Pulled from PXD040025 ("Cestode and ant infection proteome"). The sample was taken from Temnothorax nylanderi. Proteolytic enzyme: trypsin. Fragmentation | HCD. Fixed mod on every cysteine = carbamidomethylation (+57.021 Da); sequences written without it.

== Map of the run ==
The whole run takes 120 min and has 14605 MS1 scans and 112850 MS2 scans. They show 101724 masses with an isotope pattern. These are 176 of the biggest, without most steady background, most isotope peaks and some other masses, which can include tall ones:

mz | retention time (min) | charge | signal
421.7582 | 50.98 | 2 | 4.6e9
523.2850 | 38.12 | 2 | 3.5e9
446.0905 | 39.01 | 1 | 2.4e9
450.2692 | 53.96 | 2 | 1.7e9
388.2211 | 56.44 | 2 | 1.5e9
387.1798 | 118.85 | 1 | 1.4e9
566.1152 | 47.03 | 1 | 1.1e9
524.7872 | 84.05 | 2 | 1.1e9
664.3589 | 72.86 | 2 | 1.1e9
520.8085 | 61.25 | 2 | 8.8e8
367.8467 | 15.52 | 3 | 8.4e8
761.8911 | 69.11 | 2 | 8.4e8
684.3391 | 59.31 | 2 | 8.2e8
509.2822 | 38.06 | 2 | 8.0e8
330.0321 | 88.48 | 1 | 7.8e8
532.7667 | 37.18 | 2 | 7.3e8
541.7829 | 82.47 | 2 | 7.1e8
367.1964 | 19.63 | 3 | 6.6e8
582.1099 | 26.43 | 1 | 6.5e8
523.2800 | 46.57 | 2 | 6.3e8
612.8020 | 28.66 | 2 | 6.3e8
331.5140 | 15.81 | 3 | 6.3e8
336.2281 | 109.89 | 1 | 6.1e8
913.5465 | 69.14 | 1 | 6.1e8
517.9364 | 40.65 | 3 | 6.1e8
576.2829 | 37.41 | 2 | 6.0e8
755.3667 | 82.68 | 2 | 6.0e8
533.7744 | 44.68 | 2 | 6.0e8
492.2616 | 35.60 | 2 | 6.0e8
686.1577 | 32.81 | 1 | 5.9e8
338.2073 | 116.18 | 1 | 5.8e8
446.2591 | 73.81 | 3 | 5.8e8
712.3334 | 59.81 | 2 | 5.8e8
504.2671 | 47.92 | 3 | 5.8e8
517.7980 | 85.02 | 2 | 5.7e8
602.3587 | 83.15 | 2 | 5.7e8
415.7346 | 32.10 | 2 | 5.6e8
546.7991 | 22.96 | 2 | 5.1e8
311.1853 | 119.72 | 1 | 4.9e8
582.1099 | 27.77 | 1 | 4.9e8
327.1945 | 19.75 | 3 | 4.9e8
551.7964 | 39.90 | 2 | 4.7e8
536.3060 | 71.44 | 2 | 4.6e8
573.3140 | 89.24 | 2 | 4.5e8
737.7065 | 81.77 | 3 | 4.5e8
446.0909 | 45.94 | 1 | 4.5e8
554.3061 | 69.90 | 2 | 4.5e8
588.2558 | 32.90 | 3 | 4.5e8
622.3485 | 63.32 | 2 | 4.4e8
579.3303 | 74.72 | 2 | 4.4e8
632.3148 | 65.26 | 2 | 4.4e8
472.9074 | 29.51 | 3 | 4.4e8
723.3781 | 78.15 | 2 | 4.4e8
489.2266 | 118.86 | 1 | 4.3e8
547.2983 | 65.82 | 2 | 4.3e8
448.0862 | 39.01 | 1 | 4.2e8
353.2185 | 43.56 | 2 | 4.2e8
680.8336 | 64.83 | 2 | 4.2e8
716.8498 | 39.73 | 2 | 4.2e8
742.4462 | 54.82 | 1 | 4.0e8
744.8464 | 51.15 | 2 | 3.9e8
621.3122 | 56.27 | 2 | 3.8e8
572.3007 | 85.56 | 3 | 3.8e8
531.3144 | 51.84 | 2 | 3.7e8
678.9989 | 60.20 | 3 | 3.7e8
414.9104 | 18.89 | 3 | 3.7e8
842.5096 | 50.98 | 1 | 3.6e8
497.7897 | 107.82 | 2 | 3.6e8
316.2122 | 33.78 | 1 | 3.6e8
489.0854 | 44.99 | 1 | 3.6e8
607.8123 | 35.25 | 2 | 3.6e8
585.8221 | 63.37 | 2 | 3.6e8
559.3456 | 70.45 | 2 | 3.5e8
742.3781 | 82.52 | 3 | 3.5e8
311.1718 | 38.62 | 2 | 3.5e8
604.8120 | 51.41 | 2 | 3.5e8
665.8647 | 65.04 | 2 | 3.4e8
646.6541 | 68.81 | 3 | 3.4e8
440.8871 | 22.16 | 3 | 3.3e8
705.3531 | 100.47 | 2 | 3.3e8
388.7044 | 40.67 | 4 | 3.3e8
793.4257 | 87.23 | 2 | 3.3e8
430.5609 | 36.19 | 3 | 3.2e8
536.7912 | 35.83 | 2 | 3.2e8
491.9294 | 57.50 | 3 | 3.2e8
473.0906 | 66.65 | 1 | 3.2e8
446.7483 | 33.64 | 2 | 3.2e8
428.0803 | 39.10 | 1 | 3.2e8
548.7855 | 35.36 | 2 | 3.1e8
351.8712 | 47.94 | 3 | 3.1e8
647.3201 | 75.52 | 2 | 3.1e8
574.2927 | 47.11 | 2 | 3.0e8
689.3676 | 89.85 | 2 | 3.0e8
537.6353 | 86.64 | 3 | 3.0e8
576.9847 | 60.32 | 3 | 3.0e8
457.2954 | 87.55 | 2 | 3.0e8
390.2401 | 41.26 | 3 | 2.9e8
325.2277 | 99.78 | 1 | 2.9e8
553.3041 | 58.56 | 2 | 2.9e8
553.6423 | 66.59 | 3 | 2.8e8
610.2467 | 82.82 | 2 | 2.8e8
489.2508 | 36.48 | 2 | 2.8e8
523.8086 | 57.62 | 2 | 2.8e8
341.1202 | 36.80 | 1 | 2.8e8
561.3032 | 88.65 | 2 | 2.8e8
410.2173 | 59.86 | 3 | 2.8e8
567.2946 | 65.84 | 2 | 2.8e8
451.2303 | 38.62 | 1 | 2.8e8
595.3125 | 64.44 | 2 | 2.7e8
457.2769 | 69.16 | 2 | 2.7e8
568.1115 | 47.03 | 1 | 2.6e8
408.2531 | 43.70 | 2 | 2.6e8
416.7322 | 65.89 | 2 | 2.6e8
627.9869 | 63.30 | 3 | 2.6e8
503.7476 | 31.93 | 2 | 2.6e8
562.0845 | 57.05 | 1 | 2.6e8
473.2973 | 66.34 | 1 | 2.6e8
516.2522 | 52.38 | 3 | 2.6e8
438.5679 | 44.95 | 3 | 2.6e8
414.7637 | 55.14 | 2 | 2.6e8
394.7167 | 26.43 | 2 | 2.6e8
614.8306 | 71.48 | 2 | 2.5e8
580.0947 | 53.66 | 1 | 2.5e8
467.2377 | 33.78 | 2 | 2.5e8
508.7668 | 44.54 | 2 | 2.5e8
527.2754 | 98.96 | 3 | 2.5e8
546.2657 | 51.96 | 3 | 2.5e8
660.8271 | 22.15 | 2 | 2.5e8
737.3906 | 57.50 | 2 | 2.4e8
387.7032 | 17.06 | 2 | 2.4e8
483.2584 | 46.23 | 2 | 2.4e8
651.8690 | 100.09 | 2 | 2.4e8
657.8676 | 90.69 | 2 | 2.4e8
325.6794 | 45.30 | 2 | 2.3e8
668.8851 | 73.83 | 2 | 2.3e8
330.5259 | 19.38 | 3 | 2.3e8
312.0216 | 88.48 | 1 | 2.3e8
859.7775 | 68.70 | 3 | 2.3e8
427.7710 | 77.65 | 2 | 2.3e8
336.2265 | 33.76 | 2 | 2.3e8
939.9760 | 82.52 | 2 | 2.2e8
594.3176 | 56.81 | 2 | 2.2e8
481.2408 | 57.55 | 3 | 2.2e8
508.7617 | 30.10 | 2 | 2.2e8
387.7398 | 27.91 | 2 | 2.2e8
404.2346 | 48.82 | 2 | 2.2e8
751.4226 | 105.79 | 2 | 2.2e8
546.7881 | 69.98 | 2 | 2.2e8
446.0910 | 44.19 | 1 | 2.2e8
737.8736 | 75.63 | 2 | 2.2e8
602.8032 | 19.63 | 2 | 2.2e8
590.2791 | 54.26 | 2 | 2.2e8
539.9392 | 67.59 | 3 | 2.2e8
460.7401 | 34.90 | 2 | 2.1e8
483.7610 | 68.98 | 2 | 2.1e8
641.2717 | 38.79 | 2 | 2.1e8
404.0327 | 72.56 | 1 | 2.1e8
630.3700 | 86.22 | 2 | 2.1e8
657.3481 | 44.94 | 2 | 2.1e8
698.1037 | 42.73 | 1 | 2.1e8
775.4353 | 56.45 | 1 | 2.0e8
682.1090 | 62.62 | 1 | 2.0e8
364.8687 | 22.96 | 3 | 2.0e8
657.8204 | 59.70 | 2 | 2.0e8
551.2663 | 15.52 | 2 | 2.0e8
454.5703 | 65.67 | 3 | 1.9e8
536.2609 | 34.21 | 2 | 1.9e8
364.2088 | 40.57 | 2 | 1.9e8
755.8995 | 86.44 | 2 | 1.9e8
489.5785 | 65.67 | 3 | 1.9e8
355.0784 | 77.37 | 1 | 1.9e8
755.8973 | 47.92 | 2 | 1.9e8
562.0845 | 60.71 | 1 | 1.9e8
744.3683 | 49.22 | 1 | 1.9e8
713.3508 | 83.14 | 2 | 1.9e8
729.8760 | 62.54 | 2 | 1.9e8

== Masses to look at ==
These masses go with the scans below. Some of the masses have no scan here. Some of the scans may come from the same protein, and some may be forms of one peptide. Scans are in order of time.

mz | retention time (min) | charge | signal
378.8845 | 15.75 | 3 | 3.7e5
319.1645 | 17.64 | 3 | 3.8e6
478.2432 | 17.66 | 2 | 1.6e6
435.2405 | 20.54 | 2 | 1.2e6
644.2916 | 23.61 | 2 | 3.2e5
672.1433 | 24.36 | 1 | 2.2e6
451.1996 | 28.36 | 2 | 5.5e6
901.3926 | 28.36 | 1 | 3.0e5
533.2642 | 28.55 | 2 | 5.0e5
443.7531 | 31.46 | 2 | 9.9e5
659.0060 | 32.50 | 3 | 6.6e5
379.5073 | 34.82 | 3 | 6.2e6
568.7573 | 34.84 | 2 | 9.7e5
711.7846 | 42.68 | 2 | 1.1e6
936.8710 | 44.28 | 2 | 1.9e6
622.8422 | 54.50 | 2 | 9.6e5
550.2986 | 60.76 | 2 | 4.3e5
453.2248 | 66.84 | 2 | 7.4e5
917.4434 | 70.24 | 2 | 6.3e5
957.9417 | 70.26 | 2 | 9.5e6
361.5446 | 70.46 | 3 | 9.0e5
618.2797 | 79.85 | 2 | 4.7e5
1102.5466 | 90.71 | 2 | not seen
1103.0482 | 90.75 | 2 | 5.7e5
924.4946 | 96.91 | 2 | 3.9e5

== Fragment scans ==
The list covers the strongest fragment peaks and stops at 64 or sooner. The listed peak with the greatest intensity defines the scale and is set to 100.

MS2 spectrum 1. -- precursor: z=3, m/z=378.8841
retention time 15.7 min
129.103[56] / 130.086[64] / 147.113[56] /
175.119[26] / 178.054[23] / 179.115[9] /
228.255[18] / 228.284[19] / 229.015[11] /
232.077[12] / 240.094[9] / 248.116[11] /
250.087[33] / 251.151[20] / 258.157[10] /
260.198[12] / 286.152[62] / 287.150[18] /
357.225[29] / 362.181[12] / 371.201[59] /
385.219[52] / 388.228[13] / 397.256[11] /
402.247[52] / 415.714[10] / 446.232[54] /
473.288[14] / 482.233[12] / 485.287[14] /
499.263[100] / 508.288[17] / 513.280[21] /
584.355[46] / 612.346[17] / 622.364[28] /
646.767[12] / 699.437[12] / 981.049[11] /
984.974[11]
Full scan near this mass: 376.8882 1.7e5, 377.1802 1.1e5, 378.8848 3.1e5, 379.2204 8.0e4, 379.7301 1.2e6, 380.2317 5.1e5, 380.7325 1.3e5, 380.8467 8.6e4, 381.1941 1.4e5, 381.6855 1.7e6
Possible sequences:
* REVQPQHLK | 95%
Peak assignments: 130.086 [y1-NH3] | 286.152 [b2] | 129.103 [y1-H2O] | 147.113 [y1] | 385.219 [b3] | 357.225 [a3] | 622.364 [y5] | 513.280 [b4] | 508.288 [y4-NH3] | 485.287 [a4] | 260.198 [y2] | 397.256 [y3] | 258.157 [a2]

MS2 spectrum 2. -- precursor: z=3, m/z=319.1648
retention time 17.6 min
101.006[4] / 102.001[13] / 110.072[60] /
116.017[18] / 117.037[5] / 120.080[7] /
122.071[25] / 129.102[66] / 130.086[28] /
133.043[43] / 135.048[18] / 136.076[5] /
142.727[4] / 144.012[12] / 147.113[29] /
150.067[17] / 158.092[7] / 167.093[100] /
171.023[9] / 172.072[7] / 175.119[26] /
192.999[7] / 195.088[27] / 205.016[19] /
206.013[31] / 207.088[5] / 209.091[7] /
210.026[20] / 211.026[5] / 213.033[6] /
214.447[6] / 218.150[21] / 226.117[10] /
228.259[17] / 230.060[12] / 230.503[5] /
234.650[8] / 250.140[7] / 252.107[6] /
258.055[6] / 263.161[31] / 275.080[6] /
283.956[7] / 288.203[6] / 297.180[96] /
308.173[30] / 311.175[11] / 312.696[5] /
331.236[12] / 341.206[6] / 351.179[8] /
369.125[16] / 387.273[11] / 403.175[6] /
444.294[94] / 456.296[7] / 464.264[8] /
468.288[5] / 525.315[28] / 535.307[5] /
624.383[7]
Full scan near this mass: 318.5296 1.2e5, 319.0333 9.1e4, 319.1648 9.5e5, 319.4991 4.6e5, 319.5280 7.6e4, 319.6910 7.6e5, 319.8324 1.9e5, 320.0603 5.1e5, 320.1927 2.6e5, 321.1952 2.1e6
Possible sequences:
* CNGVGHIAK | 99%
Peak assignments: 129.102 [y1-H2O] | 110.072 [imm. H] | 133.043 [a1] | 263.161 [y5(2+)] | 308.173 [int. GHI] | 147.113 [y1] | 130.086 [y1-NH3] | 525.315 [y5] | 218.150 [y2] | 331.236 [y3] | 351.179 [int. GVGH] | 234.650 [y4(2+)] | 624.383 [y6] | 275.080 [b2] | 341.206 [y7(2+)] | 258.055 [b2-NH3] | 312.696 [y6(2+)]

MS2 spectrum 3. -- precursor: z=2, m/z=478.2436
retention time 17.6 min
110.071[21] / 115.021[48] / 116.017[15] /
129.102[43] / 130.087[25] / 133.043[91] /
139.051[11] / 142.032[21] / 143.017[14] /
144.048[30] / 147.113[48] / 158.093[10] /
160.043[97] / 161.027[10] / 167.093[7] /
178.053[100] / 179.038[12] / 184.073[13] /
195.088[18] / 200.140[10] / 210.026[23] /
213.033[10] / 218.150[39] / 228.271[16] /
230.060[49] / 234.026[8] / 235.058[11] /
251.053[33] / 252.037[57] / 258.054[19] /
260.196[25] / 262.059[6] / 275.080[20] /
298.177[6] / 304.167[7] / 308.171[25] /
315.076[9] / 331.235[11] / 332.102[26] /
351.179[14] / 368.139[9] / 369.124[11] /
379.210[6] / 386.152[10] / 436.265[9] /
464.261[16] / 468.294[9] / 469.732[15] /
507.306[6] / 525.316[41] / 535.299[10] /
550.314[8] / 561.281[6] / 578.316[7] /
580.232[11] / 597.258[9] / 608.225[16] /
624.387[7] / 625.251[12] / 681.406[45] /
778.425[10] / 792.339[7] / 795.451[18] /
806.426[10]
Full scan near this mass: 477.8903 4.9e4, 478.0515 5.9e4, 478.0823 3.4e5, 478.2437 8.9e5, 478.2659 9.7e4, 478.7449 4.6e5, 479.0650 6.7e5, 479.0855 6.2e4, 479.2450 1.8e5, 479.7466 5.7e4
The same neutral mass as scan 2, at another charge and at about the same time. Shared peaks include scan 2's b2, y1, y2, y3, y5 and y6.
Possible sequences:
* CNGVGHIAK | 99%
Peak assignments: 133.043 [a1] | 147.113 [y1] | 681.406 [y7] | 129.102 [y1-H2O] | 525.316 [y5] | 218.150 [y2] | 332.102 [b3] | 308.171 [int. GHI] | 130.087 [y1-NH3] | 110.071 [imm. H] | 275.080 [b2] | 258.054 [b2-NH3] | 795.451 [y8] | 608.225 [b6-NH3] | 469.732 [prec-NH3(2+)] | 351.179 [int. GVGH] | 625.251 [b6] | 331.235 [y3] | 778.425 [y8-NH3] | 200.140 [y2-H2O] | 597.258 [a6] | 468.294 [y4] | 315.076 [b3-NH3] | 624.387 [y6] | 379.210 [int. GHIA]

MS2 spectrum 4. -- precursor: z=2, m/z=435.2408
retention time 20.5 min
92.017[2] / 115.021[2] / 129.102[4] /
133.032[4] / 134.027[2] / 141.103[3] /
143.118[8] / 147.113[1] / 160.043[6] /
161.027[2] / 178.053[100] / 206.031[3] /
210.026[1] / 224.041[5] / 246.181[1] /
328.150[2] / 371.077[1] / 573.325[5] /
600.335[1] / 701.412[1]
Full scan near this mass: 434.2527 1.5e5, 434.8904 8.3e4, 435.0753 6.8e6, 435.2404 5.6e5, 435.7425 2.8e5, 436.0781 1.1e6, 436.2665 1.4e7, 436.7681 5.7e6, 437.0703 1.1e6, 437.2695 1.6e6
Possible sequences:
* APTPTGTPK | 65%
Peak assignments: 129.102 [y1-H2O] | 141.103 [a2] | 600.335 [y6] | 147.113 [y1]

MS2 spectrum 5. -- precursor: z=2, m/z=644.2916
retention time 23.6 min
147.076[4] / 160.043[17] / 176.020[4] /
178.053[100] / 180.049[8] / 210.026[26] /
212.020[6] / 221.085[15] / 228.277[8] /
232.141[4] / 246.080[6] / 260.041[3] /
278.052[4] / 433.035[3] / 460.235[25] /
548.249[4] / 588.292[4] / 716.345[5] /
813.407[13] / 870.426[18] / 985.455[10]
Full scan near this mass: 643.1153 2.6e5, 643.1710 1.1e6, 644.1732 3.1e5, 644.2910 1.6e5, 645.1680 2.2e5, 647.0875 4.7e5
Possible sequences:
* SSQDGPQQPMGR | 99%
Peak assignments: 460.235 [y4] | 870.426 [y8] | 813.407 [y7] | 985.455 [y9] | 716.345 [y6] | 147.076 [a2] | 588.292 [y5] | 548.249 [y10-H2O(2+)] | 232.141 [y2]

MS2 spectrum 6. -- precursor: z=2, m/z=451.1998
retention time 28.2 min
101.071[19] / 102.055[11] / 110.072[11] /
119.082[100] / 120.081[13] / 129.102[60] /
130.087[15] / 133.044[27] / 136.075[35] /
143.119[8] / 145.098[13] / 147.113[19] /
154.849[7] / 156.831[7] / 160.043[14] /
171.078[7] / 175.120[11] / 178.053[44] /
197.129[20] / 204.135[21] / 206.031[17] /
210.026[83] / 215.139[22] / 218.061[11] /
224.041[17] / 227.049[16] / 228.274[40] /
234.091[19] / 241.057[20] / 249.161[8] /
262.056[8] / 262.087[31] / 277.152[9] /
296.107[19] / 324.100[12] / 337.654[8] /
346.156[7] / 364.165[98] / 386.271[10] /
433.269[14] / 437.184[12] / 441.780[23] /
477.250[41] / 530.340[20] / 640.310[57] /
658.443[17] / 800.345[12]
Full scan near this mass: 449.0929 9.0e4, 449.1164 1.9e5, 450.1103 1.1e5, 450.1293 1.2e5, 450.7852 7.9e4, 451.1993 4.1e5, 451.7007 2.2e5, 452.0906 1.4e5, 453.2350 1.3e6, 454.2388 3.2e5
Possible sequences:
* TCYICGK | 99%
Peak assignments: 364.165 [y3] | 129.102 [y1-H2O] | 640.310 [y5] | 477.250 [y4] | 136.075 [imm. Y] | 262.087 [b2] | 133.044 [imm. C(cam)] | 204.135 [y2] | 234.091 [a2] | 147.113 [y1] | 130.087 [y1-NH3] | 437.184 [int. CYI] | 800.345 [y6] | 346.156 [y3-H2O]

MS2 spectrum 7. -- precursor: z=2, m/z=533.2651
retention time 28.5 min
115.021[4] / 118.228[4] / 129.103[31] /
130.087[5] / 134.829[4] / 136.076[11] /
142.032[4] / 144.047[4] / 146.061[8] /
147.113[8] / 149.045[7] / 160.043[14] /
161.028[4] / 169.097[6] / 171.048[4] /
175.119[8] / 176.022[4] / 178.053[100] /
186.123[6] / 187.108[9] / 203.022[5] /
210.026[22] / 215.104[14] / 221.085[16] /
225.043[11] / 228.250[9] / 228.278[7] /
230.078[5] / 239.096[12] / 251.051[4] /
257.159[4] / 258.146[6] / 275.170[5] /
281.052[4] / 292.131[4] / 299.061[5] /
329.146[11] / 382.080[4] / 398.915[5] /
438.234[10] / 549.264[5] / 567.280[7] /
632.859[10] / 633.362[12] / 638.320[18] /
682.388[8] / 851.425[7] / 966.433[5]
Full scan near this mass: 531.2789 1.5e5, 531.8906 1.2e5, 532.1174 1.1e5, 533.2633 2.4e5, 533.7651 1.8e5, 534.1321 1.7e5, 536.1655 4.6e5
Possible sequences:
* VDNVAEYQK | 99%
Peak assignments: 129.103 [y1-H2O] | 638.320 [y5] | 215.104 [b2] | 136.076 [imm. Y] | 329.146 [b3] | 438.234 [y3] | 187.108 [a2] | 147.113 [y1] | 567.280 [y4] | 851.425 [y7] | 258.146 [y2-NH3] | 130.087 [y1-NH3] | 549.264 [y4-H2O] | 275.170 [y2] | 257.159 [y2-H2O]

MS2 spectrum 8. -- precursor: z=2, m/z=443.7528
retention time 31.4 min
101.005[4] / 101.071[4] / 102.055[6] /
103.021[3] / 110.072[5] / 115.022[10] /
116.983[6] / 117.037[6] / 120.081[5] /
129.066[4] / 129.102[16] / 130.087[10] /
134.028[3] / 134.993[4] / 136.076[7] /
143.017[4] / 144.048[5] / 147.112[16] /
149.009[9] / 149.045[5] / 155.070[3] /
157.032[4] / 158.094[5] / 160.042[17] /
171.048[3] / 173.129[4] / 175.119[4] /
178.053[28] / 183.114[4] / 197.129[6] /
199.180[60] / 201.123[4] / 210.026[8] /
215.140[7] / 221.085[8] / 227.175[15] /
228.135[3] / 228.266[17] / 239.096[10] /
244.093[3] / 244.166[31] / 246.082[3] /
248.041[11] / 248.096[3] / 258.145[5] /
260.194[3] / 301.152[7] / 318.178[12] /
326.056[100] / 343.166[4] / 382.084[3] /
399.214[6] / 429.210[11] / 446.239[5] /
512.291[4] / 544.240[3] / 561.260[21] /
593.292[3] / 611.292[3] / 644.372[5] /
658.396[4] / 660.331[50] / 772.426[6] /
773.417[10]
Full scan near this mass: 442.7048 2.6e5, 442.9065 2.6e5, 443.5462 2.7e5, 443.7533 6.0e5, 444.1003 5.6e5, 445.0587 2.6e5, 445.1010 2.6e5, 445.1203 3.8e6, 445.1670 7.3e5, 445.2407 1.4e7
Possible sequences:
* LIVDQNGK | 99%
Peak assignments: 199.180 [a2] | 660.331 [y6] | 561.260 [y5] | 147.112 [y1] | 129.102 [y1-H2O] | 227.175 [b2] | 318.178 [y3] | 429.210 [y4-NH3] | 130.087 [y1-NH3] | 773.417 [y7] | 301.152 [y3-NH3] | 446.239 [y4] | 101.071 [imm. Q] | 544.240 [y5-NH3]

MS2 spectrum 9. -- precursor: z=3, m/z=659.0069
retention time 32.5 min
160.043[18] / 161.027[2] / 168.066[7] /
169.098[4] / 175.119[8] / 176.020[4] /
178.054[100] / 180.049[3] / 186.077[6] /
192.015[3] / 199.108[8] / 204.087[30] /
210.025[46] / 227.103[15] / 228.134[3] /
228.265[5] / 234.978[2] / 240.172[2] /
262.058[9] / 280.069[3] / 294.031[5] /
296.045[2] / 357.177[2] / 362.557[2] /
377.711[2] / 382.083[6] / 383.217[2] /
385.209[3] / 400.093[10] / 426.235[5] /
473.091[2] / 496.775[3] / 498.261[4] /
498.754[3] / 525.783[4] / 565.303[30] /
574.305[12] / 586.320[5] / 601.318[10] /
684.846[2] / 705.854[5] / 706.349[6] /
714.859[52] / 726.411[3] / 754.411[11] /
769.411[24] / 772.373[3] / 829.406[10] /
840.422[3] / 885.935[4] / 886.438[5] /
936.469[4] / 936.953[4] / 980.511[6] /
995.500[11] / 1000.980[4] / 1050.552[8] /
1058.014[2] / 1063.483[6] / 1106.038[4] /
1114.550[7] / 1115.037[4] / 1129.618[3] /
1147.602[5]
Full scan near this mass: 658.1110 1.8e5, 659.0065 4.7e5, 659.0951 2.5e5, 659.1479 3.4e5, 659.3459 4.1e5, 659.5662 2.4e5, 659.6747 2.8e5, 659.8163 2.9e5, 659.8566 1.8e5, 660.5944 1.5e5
Possible sequences:
* KKEEAPAPEPEPAPVEEK | 90%
Peak assignments: 769.411 [y7] | 995.500 [y9] | 754.411 [b7] | 601.318 [y5] | 980.511 [b9] | 586.320 [b5] | 426.235 [b8(2+)] | 498.261 [y9(2+)] | 385.209 [y7(2+)] | 726.411 [a7] | 377.711 [b7(2+)] | 240.172 [b2-NH3]

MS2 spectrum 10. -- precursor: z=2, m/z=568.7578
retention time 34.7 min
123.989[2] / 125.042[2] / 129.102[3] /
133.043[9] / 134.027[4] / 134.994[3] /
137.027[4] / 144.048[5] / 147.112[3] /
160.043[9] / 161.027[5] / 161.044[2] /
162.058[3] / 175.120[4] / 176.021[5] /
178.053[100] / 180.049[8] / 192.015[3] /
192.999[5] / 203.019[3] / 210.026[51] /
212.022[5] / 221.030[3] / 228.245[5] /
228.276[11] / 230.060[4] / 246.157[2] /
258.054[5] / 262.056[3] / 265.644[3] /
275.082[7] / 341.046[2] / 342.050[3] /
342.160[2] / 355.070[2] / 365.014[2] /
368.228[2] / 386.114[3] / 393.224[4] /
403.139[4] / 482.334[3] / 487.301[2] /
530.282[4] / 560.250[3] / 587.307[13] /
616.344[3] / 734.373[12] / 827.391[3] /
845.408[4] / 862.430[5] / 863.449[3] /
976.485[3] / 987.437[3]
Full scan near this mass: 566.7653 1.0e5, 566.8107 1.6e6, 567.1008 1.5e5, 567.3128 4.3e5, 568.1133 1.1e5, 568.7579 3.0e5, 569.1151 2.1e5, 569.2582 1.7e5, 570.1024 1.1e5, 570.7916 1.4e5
Possible sequences:
* CNQFGHFAR | 99%
Peak assignments: 587.307 [y5] | 734.373 [y6] | 133.043 [a1] | 275.082 [b2] | 862.430 [y7] | 258.054 [b2-NH3] | 175.120 [y1] | 393.224 [y3] | 845.408 [y7-NH3] | 403.139 [b3] | 530.282 [y4] | 976.485 [y8] | 265.644 [y4(2+)] | 386.114 [b3-NH3] | 560.250 [prec-NH3(2+)] | 246.157 [y2]

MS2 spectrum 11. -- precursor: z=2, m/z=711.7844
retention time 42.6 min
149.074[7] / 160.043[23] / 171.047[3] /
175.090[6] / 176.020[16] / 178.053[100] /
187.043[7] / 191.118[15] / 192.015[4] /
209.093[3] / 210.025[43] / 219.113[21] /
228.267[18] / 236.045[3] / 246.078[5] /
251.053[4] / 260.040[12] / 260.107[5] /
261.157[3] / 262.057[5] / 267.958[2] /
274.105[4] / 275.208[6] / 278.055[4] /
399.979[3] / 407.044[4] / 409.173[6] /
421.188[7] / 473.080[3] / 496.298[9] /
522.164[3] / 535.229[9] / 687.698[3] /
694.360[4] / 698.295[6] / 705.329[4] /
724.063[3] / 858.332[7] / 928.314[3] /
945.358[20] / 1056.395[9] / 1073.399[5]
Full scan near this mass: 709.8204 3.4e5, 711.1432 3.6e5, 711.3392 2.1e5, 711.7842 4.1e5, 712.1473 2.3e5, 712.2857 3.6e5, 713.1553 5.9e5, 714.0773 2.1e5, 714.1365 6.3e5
Possible sequences:
* FAMQSCYNCNK | 99%
Peak assignments: 219.113 [b2] | 945.358 [y7] | 191.118 [a2] | 1056.395 [y8-NH3] | 535.229 [y4] | 858.332 [y6] | 421.188 [y3] | 698.295 [y5] | 1073.399 [y8] | 928.314 [y7-NH3] | 261.157 [y2]

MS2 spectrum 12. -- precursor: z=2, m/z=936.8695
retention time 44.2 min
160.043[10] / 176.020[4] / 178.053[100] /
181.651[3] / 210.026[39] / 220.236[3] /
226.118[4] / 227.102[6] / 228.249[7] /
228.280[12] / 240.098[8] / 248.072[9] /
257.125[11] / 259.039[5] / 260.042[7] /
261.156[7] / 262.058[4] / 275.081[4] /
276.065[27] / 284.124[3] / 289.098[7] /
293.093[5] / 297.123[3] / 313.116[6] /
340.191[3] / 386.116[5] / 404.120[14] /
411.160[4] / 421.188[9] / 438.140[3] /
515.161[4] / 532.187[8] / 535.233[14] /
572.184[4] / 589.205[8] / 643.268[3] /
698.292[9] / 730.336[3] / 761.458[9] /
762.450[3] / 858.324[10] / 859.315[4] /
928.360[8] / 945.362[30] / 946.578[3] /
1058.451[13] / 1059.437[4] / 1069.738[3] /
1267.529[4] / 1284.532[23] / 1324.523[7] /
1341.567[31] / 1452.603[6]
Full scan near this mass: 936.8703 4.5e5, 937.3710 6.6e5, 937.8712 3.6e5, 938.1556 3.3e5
Possible sequences:
* DCQQGPELSCYNCNK | 99%
Peak assignments: 1341.567 [y11] | 945.362 [y7] | 276.065 [b2] | 1284.532 [y10] | 404.120 [b3] | 535.233 [y4] | 1058.451 [y8] | 257.125 [int. QQ] | 858.324 [y6] | 698.292 [y5] | 421.188 [y3] | 248.072 [a2] | 928.360 [prec-NH3(2+)] | 532.187 [b4] | 589.205 [b5] | 1324.523 [y11-NH3] | 261.156 [y2] | 289.098 [int. CQ] | 1452.603 [y12-NH3] | 227.102 [int. PE] | 386.116 [b3-H2O] | 572.184 [b5-NH3] | 515.161 [b4-NH3] | 1267.529 [y10-NH3] | 275.081 [int. NC] | 284.124 [int. GPE]

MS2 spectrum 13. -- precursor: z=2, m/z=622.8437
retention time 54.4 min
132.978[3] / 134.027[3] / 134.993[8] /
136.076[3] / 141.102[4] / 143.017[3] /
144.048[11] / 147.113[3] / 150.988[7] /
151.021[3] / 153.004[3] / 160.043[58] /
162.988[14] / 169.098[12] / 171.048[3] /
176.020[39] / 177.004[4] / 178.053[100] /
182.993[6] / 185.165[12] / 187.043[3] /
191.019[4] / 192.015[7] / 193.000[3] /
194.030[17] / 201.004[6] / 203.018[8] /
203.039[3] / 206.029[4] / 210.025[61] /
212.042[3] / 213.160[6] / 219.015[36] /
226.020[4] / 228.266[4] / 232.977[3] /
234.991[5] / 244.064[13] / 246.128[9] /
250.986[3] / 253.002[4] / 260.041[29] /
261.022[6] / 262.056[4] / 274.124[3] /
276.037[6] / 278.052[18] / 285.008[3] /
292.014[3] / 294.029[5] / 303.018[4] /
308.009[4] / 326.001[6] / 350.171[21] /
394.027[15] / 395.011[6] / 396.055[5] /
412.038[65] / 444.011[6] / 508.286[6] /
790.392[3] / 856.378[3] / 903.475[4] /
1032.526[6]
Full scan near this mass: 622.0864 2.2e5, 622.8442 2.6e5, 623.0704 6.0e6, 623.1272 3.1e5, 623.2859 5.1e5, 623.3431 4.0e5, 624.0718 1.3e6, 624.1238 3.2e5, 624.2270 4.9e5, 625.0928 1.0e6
Possible sequences:
* IVELTDEQAVK | 90%
Peak assignments: 185.165 [a2] | 213.160 [b2] | 1032.526 [y9] | 903.475 [y8] | 147.113 [y1] | 790.392 [y7]

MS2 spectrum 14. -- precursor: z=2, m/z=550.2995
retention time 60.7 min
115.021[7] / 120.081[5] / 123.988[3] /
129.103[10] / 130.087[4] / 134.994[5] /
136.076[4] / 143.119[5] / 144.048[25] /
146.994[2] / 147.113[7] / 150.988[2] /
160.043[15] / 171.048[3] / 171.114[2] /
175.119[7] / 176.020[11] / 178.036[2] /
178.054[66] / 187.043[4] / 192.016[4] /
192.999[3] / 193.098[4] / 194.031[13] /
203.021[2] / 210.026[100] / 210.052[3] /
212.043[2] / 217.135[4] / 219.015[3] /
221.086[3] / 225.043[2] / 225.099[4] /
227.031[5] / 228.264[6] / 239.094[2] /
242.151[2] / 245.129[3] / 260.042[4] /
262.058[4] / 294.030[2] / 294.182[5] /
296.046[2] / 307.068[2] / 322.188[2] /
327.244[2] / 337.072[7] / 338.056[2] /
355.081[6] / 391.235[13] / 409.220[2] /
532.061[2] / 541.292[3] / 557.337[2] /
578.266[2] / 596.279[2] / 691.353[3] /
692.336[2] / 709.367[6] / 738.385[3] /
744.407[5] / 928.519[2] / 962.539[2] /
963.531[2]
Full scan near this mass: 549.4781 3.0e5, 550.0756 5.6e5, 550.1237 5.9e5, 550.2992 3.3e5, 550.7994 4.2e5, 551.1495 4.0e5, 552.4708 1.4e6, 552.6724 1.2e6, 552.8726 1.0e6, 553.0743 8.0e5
Possible sequences:
* HSGNSLLPFK | 90%
Peak assignments: 391.235 [y3] | 129.103 [y1-H2O] | 147.113 [y1] | 709.367 [b7] | 120.081 [imm. F] | 294.182 [y2] | 225.099 [b2] | 130.087 [y1-NH3] | 691.353 [b7-H2O] | 541.292 [prec-H2O(2+)] | 578.266 [b6-H2O] | 596.279 [b6] | 962.539 [y9] | 692.336 [b7-NH3]

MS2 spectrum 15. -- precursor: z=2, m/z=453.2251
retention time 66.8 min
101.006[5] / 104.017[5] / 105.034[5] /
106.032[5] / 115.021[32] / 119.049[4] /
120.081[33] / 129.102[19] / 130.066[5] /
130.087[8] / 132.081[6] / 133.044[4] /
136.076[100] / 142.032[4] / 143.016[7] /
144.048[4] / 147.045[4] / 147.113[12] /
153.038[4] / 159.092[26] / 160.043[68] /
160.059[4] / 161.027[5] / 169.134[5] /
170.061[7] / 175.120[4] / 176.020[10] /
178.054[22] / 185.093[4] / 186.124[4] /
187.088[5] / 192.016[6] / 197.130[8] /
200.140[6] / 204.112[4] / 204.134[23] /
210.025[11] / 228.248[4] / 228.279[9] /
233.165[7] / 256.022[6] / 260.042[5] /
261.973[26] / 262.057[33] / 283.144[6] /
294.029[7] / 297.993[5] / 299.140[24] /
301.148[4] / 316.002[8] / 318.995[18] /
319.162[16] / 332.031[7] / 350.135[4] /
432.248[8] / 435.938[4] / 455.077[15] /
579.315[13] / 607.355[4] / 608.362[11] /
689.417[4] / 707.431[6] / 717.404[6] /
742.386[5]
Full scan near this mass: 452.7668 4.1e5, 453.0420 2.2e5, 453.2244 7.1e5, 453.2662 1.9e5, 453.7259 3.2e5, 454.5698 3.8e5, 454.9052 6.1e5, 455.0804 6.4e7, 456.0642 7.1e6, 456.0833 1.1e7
Possible sequences:
* YYFLDGK | 98%
Peak assignments: 136.076 [imm. Y] | 120.081 [imm. F] | 299.140 [a2] | 204.134 [y2] | 129.102 [y1-H2O] | 319.162 [y3] | 579.315 [y5] | 147.113 [y1] | 432.248 [y4] | 130.087 [y1-NH3] | 742.386 [y6] | 301.148 [y3-H2O] | 186.124 [y2-H2O]

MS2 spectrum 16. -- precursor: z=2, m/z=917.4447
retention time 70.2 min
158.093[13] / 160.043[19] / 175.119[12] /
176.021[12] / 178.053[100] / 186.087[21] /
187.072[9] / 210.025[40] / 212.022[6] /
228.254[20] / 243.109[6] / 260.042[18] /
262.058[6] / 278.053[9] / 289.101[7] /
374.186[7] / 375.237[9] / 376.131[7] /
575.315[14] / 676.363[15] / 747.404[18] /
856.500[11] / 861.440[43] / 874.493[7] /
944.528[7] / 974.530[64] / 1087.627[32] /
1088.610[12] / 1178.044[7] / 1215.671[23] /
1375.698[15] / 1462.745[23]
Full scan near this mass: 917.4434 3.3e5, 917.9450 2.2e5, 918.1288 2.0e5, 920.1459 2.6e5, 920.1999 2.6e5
Possible sequences:
* NAGESCQIINATAESIR | 99%
Peak assignments: 974.530 [y9] | 861.440 [y8] | 1087.627 [y10] | 1462.745 [y13] | 1215.671 [y11] | 186.087 [b2] | 747.404 [y7] | 676.363 [y6] | 1375.698 [y12] | 575.315 [y5] | 158.093 [a2] | 175.119 [y1] | 375.237 [y3] | 187.072 [int. GE] | 376.131 [int. SCQ] | 243.109 [b3]

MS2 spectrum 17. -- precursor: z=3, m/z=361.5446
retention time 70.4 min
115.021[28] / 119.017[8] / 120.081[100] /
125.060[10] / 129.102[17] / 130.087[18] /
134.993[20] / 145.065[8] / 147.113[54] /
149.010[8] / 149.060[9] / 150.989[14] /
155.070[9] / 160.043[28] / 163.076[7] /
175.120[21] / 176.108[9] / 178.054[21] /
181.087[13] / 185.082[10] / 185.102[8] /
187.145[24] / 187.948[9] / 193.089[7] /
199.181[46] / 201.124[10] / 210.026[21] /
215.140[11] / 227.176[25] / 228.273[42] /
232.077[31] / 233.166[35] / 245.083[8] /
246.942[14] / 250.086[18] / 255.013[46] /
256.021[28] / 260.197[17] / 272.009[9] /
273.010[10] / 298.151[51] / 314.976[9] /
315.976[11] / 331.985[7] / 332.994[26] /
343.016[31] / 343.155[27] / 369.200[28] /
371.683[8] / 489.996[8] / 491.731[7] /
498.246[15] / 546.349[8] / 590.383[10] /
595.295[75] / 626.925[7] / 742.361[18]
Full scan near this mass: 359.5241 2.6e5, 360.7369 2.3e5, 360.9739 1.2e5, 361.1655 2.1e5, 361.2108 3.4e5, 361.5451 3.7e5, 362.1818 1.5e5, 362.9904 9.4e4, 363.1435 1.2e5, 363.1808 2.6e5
Possible sequences:
* LLLFPEGHR as its M+1 isotope | 99%
Peak assignments: 120.081 [imm. F] | 595.295 [y5] | 298.151 [y5(2+)] | 199.181 [a2] | 369.200 [y3] | 227.176 [b2] | 175.120 [y1] | 742.361 [y6] | 498.246 [y4] | 371.683 [y6(2+)] | 185.102 [y3(2+)]

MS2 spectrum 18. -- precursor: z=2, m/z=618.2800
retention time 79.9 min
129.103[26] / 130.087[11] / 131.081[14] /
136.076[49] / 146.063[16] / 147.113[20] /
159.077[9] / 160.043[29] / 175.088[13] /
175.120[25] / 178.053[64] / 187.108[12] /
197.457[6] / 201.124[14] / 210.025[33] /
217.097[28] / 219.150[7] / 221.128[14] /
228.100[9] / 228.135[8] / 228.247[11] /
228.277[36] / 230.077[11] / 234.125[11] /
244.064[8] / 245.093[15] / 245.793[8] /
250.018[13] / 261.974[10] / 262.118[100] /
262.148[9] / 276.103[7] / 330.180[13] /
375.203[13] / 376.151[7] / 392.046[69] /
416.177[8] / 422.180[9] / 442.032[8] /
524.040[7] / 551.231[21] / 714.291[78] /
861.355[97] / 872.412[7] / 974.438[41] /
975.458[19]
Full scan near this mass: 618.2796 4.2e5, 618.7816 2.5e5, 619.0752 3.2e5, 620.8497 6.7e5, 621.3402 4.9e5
Possible sequences:
* FNIFYECSR | 99%
Peak assignments: 262.118 [b2] | 861.355 [y6] | 714.291 [y5] | 136.076 [imm. Y] | 974.438 [y7] | 175.120 [y1] | 551.231 [y4] | 245.093 [b2-NH3] | 375.203 [b3] | 234.125 [a2] | 262.148 [y2] | 422.180 [y3] | 228.135 [int. NI]

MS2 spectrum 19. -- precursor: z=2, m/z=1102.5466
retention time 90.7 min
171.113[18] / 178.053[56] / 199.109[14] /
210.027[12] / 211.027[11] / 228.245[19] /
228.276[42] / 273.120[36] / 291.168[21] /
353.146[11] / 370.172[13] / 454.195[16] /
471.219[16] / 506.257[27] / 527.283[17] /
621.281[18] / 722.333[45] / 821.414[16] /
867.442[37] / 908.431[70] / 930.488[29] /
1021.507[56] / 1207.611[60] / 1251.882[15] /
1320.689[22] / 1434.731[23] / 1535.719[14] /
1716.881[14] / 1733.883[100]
Possible sequences:
* TGNPTPTTNLWLSVTDSQSGK | 99%
Peak assignments: 1733.883 [y16] | 908.431 [y9] | 1207.611 [y11] | 1021.507 [y10] | 722.333 [y7] | 867.442 [y16(2+)] | 273.120 [b3] | 506.257 [y5] | 1434.731 [y13] | 1320.689 [y12] | 291.168 [y3] | 171.113 [int. PT-CO] | 621.281 [y6] | 527.283 [int. PTTNL] | 821.414 [y8] | 454.195 [b5-NH3] | 471.219 [b5] | 199.109 [int. PT] | 370.172 [b4] | 353.146 [b4-NH3]

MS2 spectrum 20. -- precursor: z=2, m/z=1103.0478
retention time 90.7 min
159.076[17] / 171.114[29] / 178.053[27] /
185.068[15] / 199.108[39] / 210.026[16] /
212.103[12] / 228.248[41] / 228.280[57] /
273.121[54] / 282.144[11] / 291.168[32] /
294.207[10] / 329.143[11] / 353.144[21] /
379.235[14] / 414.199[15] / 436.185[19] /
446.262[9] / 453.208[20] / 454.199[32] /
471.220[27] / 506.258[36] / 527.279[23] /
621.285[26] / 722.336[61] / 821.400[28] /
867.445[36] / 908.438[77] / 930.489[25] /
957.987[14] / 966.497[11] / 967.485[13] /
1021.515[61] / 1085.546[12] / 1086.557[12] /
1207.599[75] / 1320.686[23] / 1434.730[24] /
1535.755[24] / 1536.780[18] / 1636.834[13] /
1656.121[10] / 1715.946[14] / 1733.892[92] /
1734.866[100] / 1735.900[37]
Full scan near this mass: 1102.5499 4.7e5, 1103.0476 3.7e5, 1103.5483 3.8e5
Possible sequences:
* TGNPTPTTNLWLSVTDSQSGK as its M+1 isotope | 99%
Peak assignments: 1733.892 [y16] | 908.438 [y9] | 1207.599 [y11] | 1021.515 [y10] | 722.336 [y7] | 273.121 [b3] | 199.108 [int. PT] | 506.258 [y5] | 867.445 [y16(2+)] | 291.168 [y3] | 454.199 [b5-NH3] | 171.114 [int. PT-CO] | 821.400 [y8] | 471.220 [b5] | 621.285 [y6] | 1434.730 [y13] | 1535.755 [y14] | 1320.686 [y12] | 353.144 [b4-NH3] | 453.208 [b5-H2O] | 159.076 [b2] | 414.199 [int. PTTN] | 957.987 [y18-NH3(2+)] | 1636.834 [y15] | 212.103 [int. NP] | 966.497 [y18(2+)]

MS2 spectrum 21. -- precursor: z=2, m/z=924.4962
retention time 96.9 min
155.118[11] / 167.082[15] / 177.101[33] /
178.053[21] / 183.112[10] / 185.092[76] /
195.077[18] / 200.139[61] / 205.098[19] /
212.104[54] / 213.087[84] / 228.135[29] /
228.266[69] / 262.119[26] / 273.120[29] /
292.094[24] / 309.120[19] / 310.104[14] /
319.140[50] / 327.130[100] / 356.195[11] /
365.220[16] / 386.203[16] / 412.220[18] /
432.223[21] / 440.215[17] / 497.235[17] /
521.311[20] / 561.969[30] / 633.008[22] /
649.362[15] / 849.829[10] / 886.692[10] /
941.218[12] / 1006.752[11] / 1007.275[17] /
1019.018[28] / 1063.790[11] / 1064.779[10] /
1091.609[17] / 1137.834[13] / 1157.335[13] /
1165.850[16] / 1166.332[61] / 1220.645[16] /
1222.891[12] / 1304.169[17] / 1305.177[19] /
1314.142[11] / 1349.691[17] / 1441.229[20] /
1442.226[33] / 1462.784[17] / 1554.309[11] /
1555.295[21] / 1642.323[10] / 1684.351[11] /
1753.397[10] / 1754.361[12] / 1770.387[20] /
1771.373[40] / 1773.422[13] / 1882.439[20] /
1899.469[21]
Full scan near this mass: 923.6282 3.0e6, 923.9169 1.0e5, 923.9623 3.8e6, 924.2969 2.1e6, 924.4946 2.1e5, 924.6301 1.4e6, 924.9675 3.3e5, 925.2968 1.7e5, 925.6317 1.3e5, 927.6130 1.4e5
Possible sequences:
* ISGGALEESELIQGVAFK | 90%
Peak assignments: 521.311 [y5] | 1091.609 [y10] | 1349.691 [y12] | 1462.784 [y13] | 1220.645 [y11] | 365.220 [y3] | 386.203 [b5] | 649.362 [y6] | 183.112 [b2-H2O]

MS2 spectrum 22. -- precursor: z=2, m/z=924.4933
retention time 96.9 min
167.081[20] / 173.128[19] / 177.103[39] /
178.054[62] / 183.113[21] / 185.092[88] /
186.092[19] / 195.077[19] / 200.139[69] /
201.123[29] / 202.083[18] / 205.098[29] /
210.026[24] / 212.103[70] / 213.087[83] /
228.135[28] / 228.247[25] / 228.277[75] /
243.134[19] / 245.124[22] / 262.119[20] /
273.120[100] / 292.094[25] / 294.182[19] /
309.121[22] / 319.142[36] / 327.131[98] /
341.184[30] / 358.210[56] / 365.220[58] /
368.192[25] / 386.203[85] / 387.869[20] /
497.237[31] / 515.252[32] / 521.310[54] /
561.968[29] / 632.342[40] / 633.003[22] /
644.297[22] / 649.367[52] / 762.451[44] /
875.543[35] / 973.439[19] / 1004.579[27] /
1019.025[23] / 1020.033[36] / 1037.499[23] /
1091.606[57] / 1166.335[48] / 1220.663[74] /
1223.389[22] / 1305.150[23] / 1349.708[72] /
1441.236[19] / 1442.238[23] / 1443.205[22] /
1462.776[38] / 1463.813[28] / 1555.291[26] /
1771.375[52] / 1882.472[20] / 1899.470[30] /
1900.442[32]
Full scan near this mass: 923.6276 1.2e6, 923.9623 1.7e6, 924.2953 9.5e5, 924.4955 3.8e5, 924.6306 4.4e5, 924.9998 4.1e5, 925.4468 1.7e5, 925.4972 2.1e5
Same precursor as scan 21 and at about the same time. The peaks in common include that scan's b5, y3, y5, y6, y10, y11, y12 and y13.
Possible sequences:
* ISGGALEESELIQGVAFK | 99%
Peak assignments: 273.120 [int. SGGA] | 386.203 [b5] | 1220.663 [y11] | 1349.708 [y12] | 365.220 [y3] | 1091.606 [y10] | 358.210 [a5] | 521.310 [y5] | 649.367 [y6] | 762.451 [y7] | 632.342 [y6-NH3] | 1462.776 [y13] | 875.543 [y8] | 201.123 [b2] | 228.135 [int. GVA] | 1004.579 [y9] | 368.192 [b5-H2O] | 183.113 [b2-H2O] | 294.182 [y2] | 173.128 [a2] | 973.439 [b10] | 202.083 [int. SGG]

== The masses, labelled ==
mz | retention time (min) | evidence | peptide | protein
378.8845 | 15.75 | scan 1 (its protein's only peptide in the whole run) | REVQPQHLK | Proteasome assembly chaperone 2 (A0A6J1QQJ5) (rests on one peptide)
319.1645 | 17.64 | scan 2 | CNGVGHIAK | CCHC-type zinc finger protein CG3800 (A0A6J1QG52)
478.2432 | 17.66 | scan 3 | CNGVGHIAK | CCHC-type zinc finger protein CG3800 (A0A6J1QG52)
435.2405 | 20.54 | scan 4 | APTPTGTPK (uncertain) | LOW QUALITY PROTEIN: uncharacterized protein LOC112453494 (A0A6J1PK96), if the peptide is right
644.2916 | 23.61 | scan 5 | SSQDGPQQPMGR | T-complex protein 1 subunit eta (A0A6J1Q075)
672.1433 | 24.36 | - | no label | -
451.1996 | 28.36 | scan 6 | TCYICGK | CCHC-type zinc finger protein CG3800 (A0A6J1QG52)
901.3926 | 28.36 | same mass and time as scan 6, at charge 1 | TCYICGK | CCHC-type zinc finger protein CG3800 (A0A6J1QG52)
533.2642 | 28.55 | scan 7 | VDNVAEYQK | T-complex protein 1 subunit eta (A0A6J1Q075)
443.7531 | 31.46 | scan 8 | LIVDQNGK | T-complex protein 1 subunit eta (A0A6J1Q075)
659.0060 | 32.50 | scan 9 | KKEEAPAPEPEPAPVEEK | LOW QUALITY PROTEIN: uncharacterized protein LOC112453494 (A0A6J1PK96)
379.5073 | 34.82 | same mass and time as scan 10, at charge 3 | CNQFGHFAR | CCHC-type zinc finger protein CG3800 (A0A6J1QG52)
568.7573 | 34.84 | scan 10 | CNQFGHFAR | CCHC-type zinc finger protein CG3800 (A0A6J1QG52)
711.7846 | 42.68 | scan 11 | FAMQSCYNCNK | CCHC-type zinc finger protein CG3800 (A0A6J1QG52)
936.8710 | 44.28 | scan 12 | DCQQGPELSCYNCNK | CCHC-type zinc finger protein CG3800 (A0A6J1QG52)
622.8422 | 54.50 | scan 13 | IVELTDEQAVK | Nuclear migration protein nudC (A0A4S2JRJ4)
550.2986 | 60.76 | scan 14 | HSGNSLLPFK | 1-acyl-sn-glycerol-3-phosphate acyltransferase (A0A6J1PSZ3)
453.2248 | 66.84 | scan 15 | YYFLDGK | 1-acyl-sn-glycerol-3-phosphate acyltransferase (A0A6J1PSZ3)
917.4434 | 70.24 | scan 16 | NAGESCQIINATAESIR | 1-acyl-sn-glycerol-3-phosphate acyltransferase (A0A6J1PSZ3)
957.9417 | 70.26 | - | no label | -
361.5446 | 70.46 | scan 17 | LLLFPEGHR as its M+1 isotope | 1-acyl-sn-glycerol-3-phosphate acyltransferase (A0A6J1PSZ3)
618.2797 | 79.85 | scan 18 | FNIFYECSR | T-complex protein 1 subunit eta (A0A6J1Q075)
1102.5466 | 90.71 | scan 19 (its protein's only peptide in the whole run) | TGNPTPTTNLWLSVTDSQSGK | Juvenile hormone esterase-like (A0A6J1R4Q8) (rests on one peptide)
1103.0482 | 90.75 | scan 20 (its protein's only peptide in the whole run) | TGNPTPTTNLWLSVTDSQSGK as its M+1 isotope | Juvenile hormone esterase-like (A0A6J1R4Q8) (rests on one peptide)
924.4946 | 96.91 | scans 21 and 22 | ISGGALEESELIQGVAFK | T-complex protein 1 subunit eta (A0A6J1Q075)

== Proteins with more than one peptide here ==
- Scans 2, 3, 6, 10, 11 and 12: 5 peptides of CCHC-type zinc finger protein CG3800 (LOC112460719, A0A6J1QG52, Temnothorax curvispinosus). These scans cover residues 49-57, 69-92, 110-120 and 135-141 of its 155 residues.
- Scans 5, 7, 8, 18, 21 and 22: 5 peptides of T-complex protein 1 subunit eta (LOC112456509, A0A6J1Q075, Temnothorax curvispinosus). These scans cover residues 47-54, 199-216, 256-264, 357-365 and 524-535 of its 541 residues.
- Scans 14, 15, 16 and 17: 4 peptides of 1-acyl-sn-glycerol-3-phosphate acyltransferase (LOC112455319, A0A6J1PSZ3, Temnothorax curvispinosus). These scans cover residues 152-168, 174-192 and 214-220 of its 280 residues.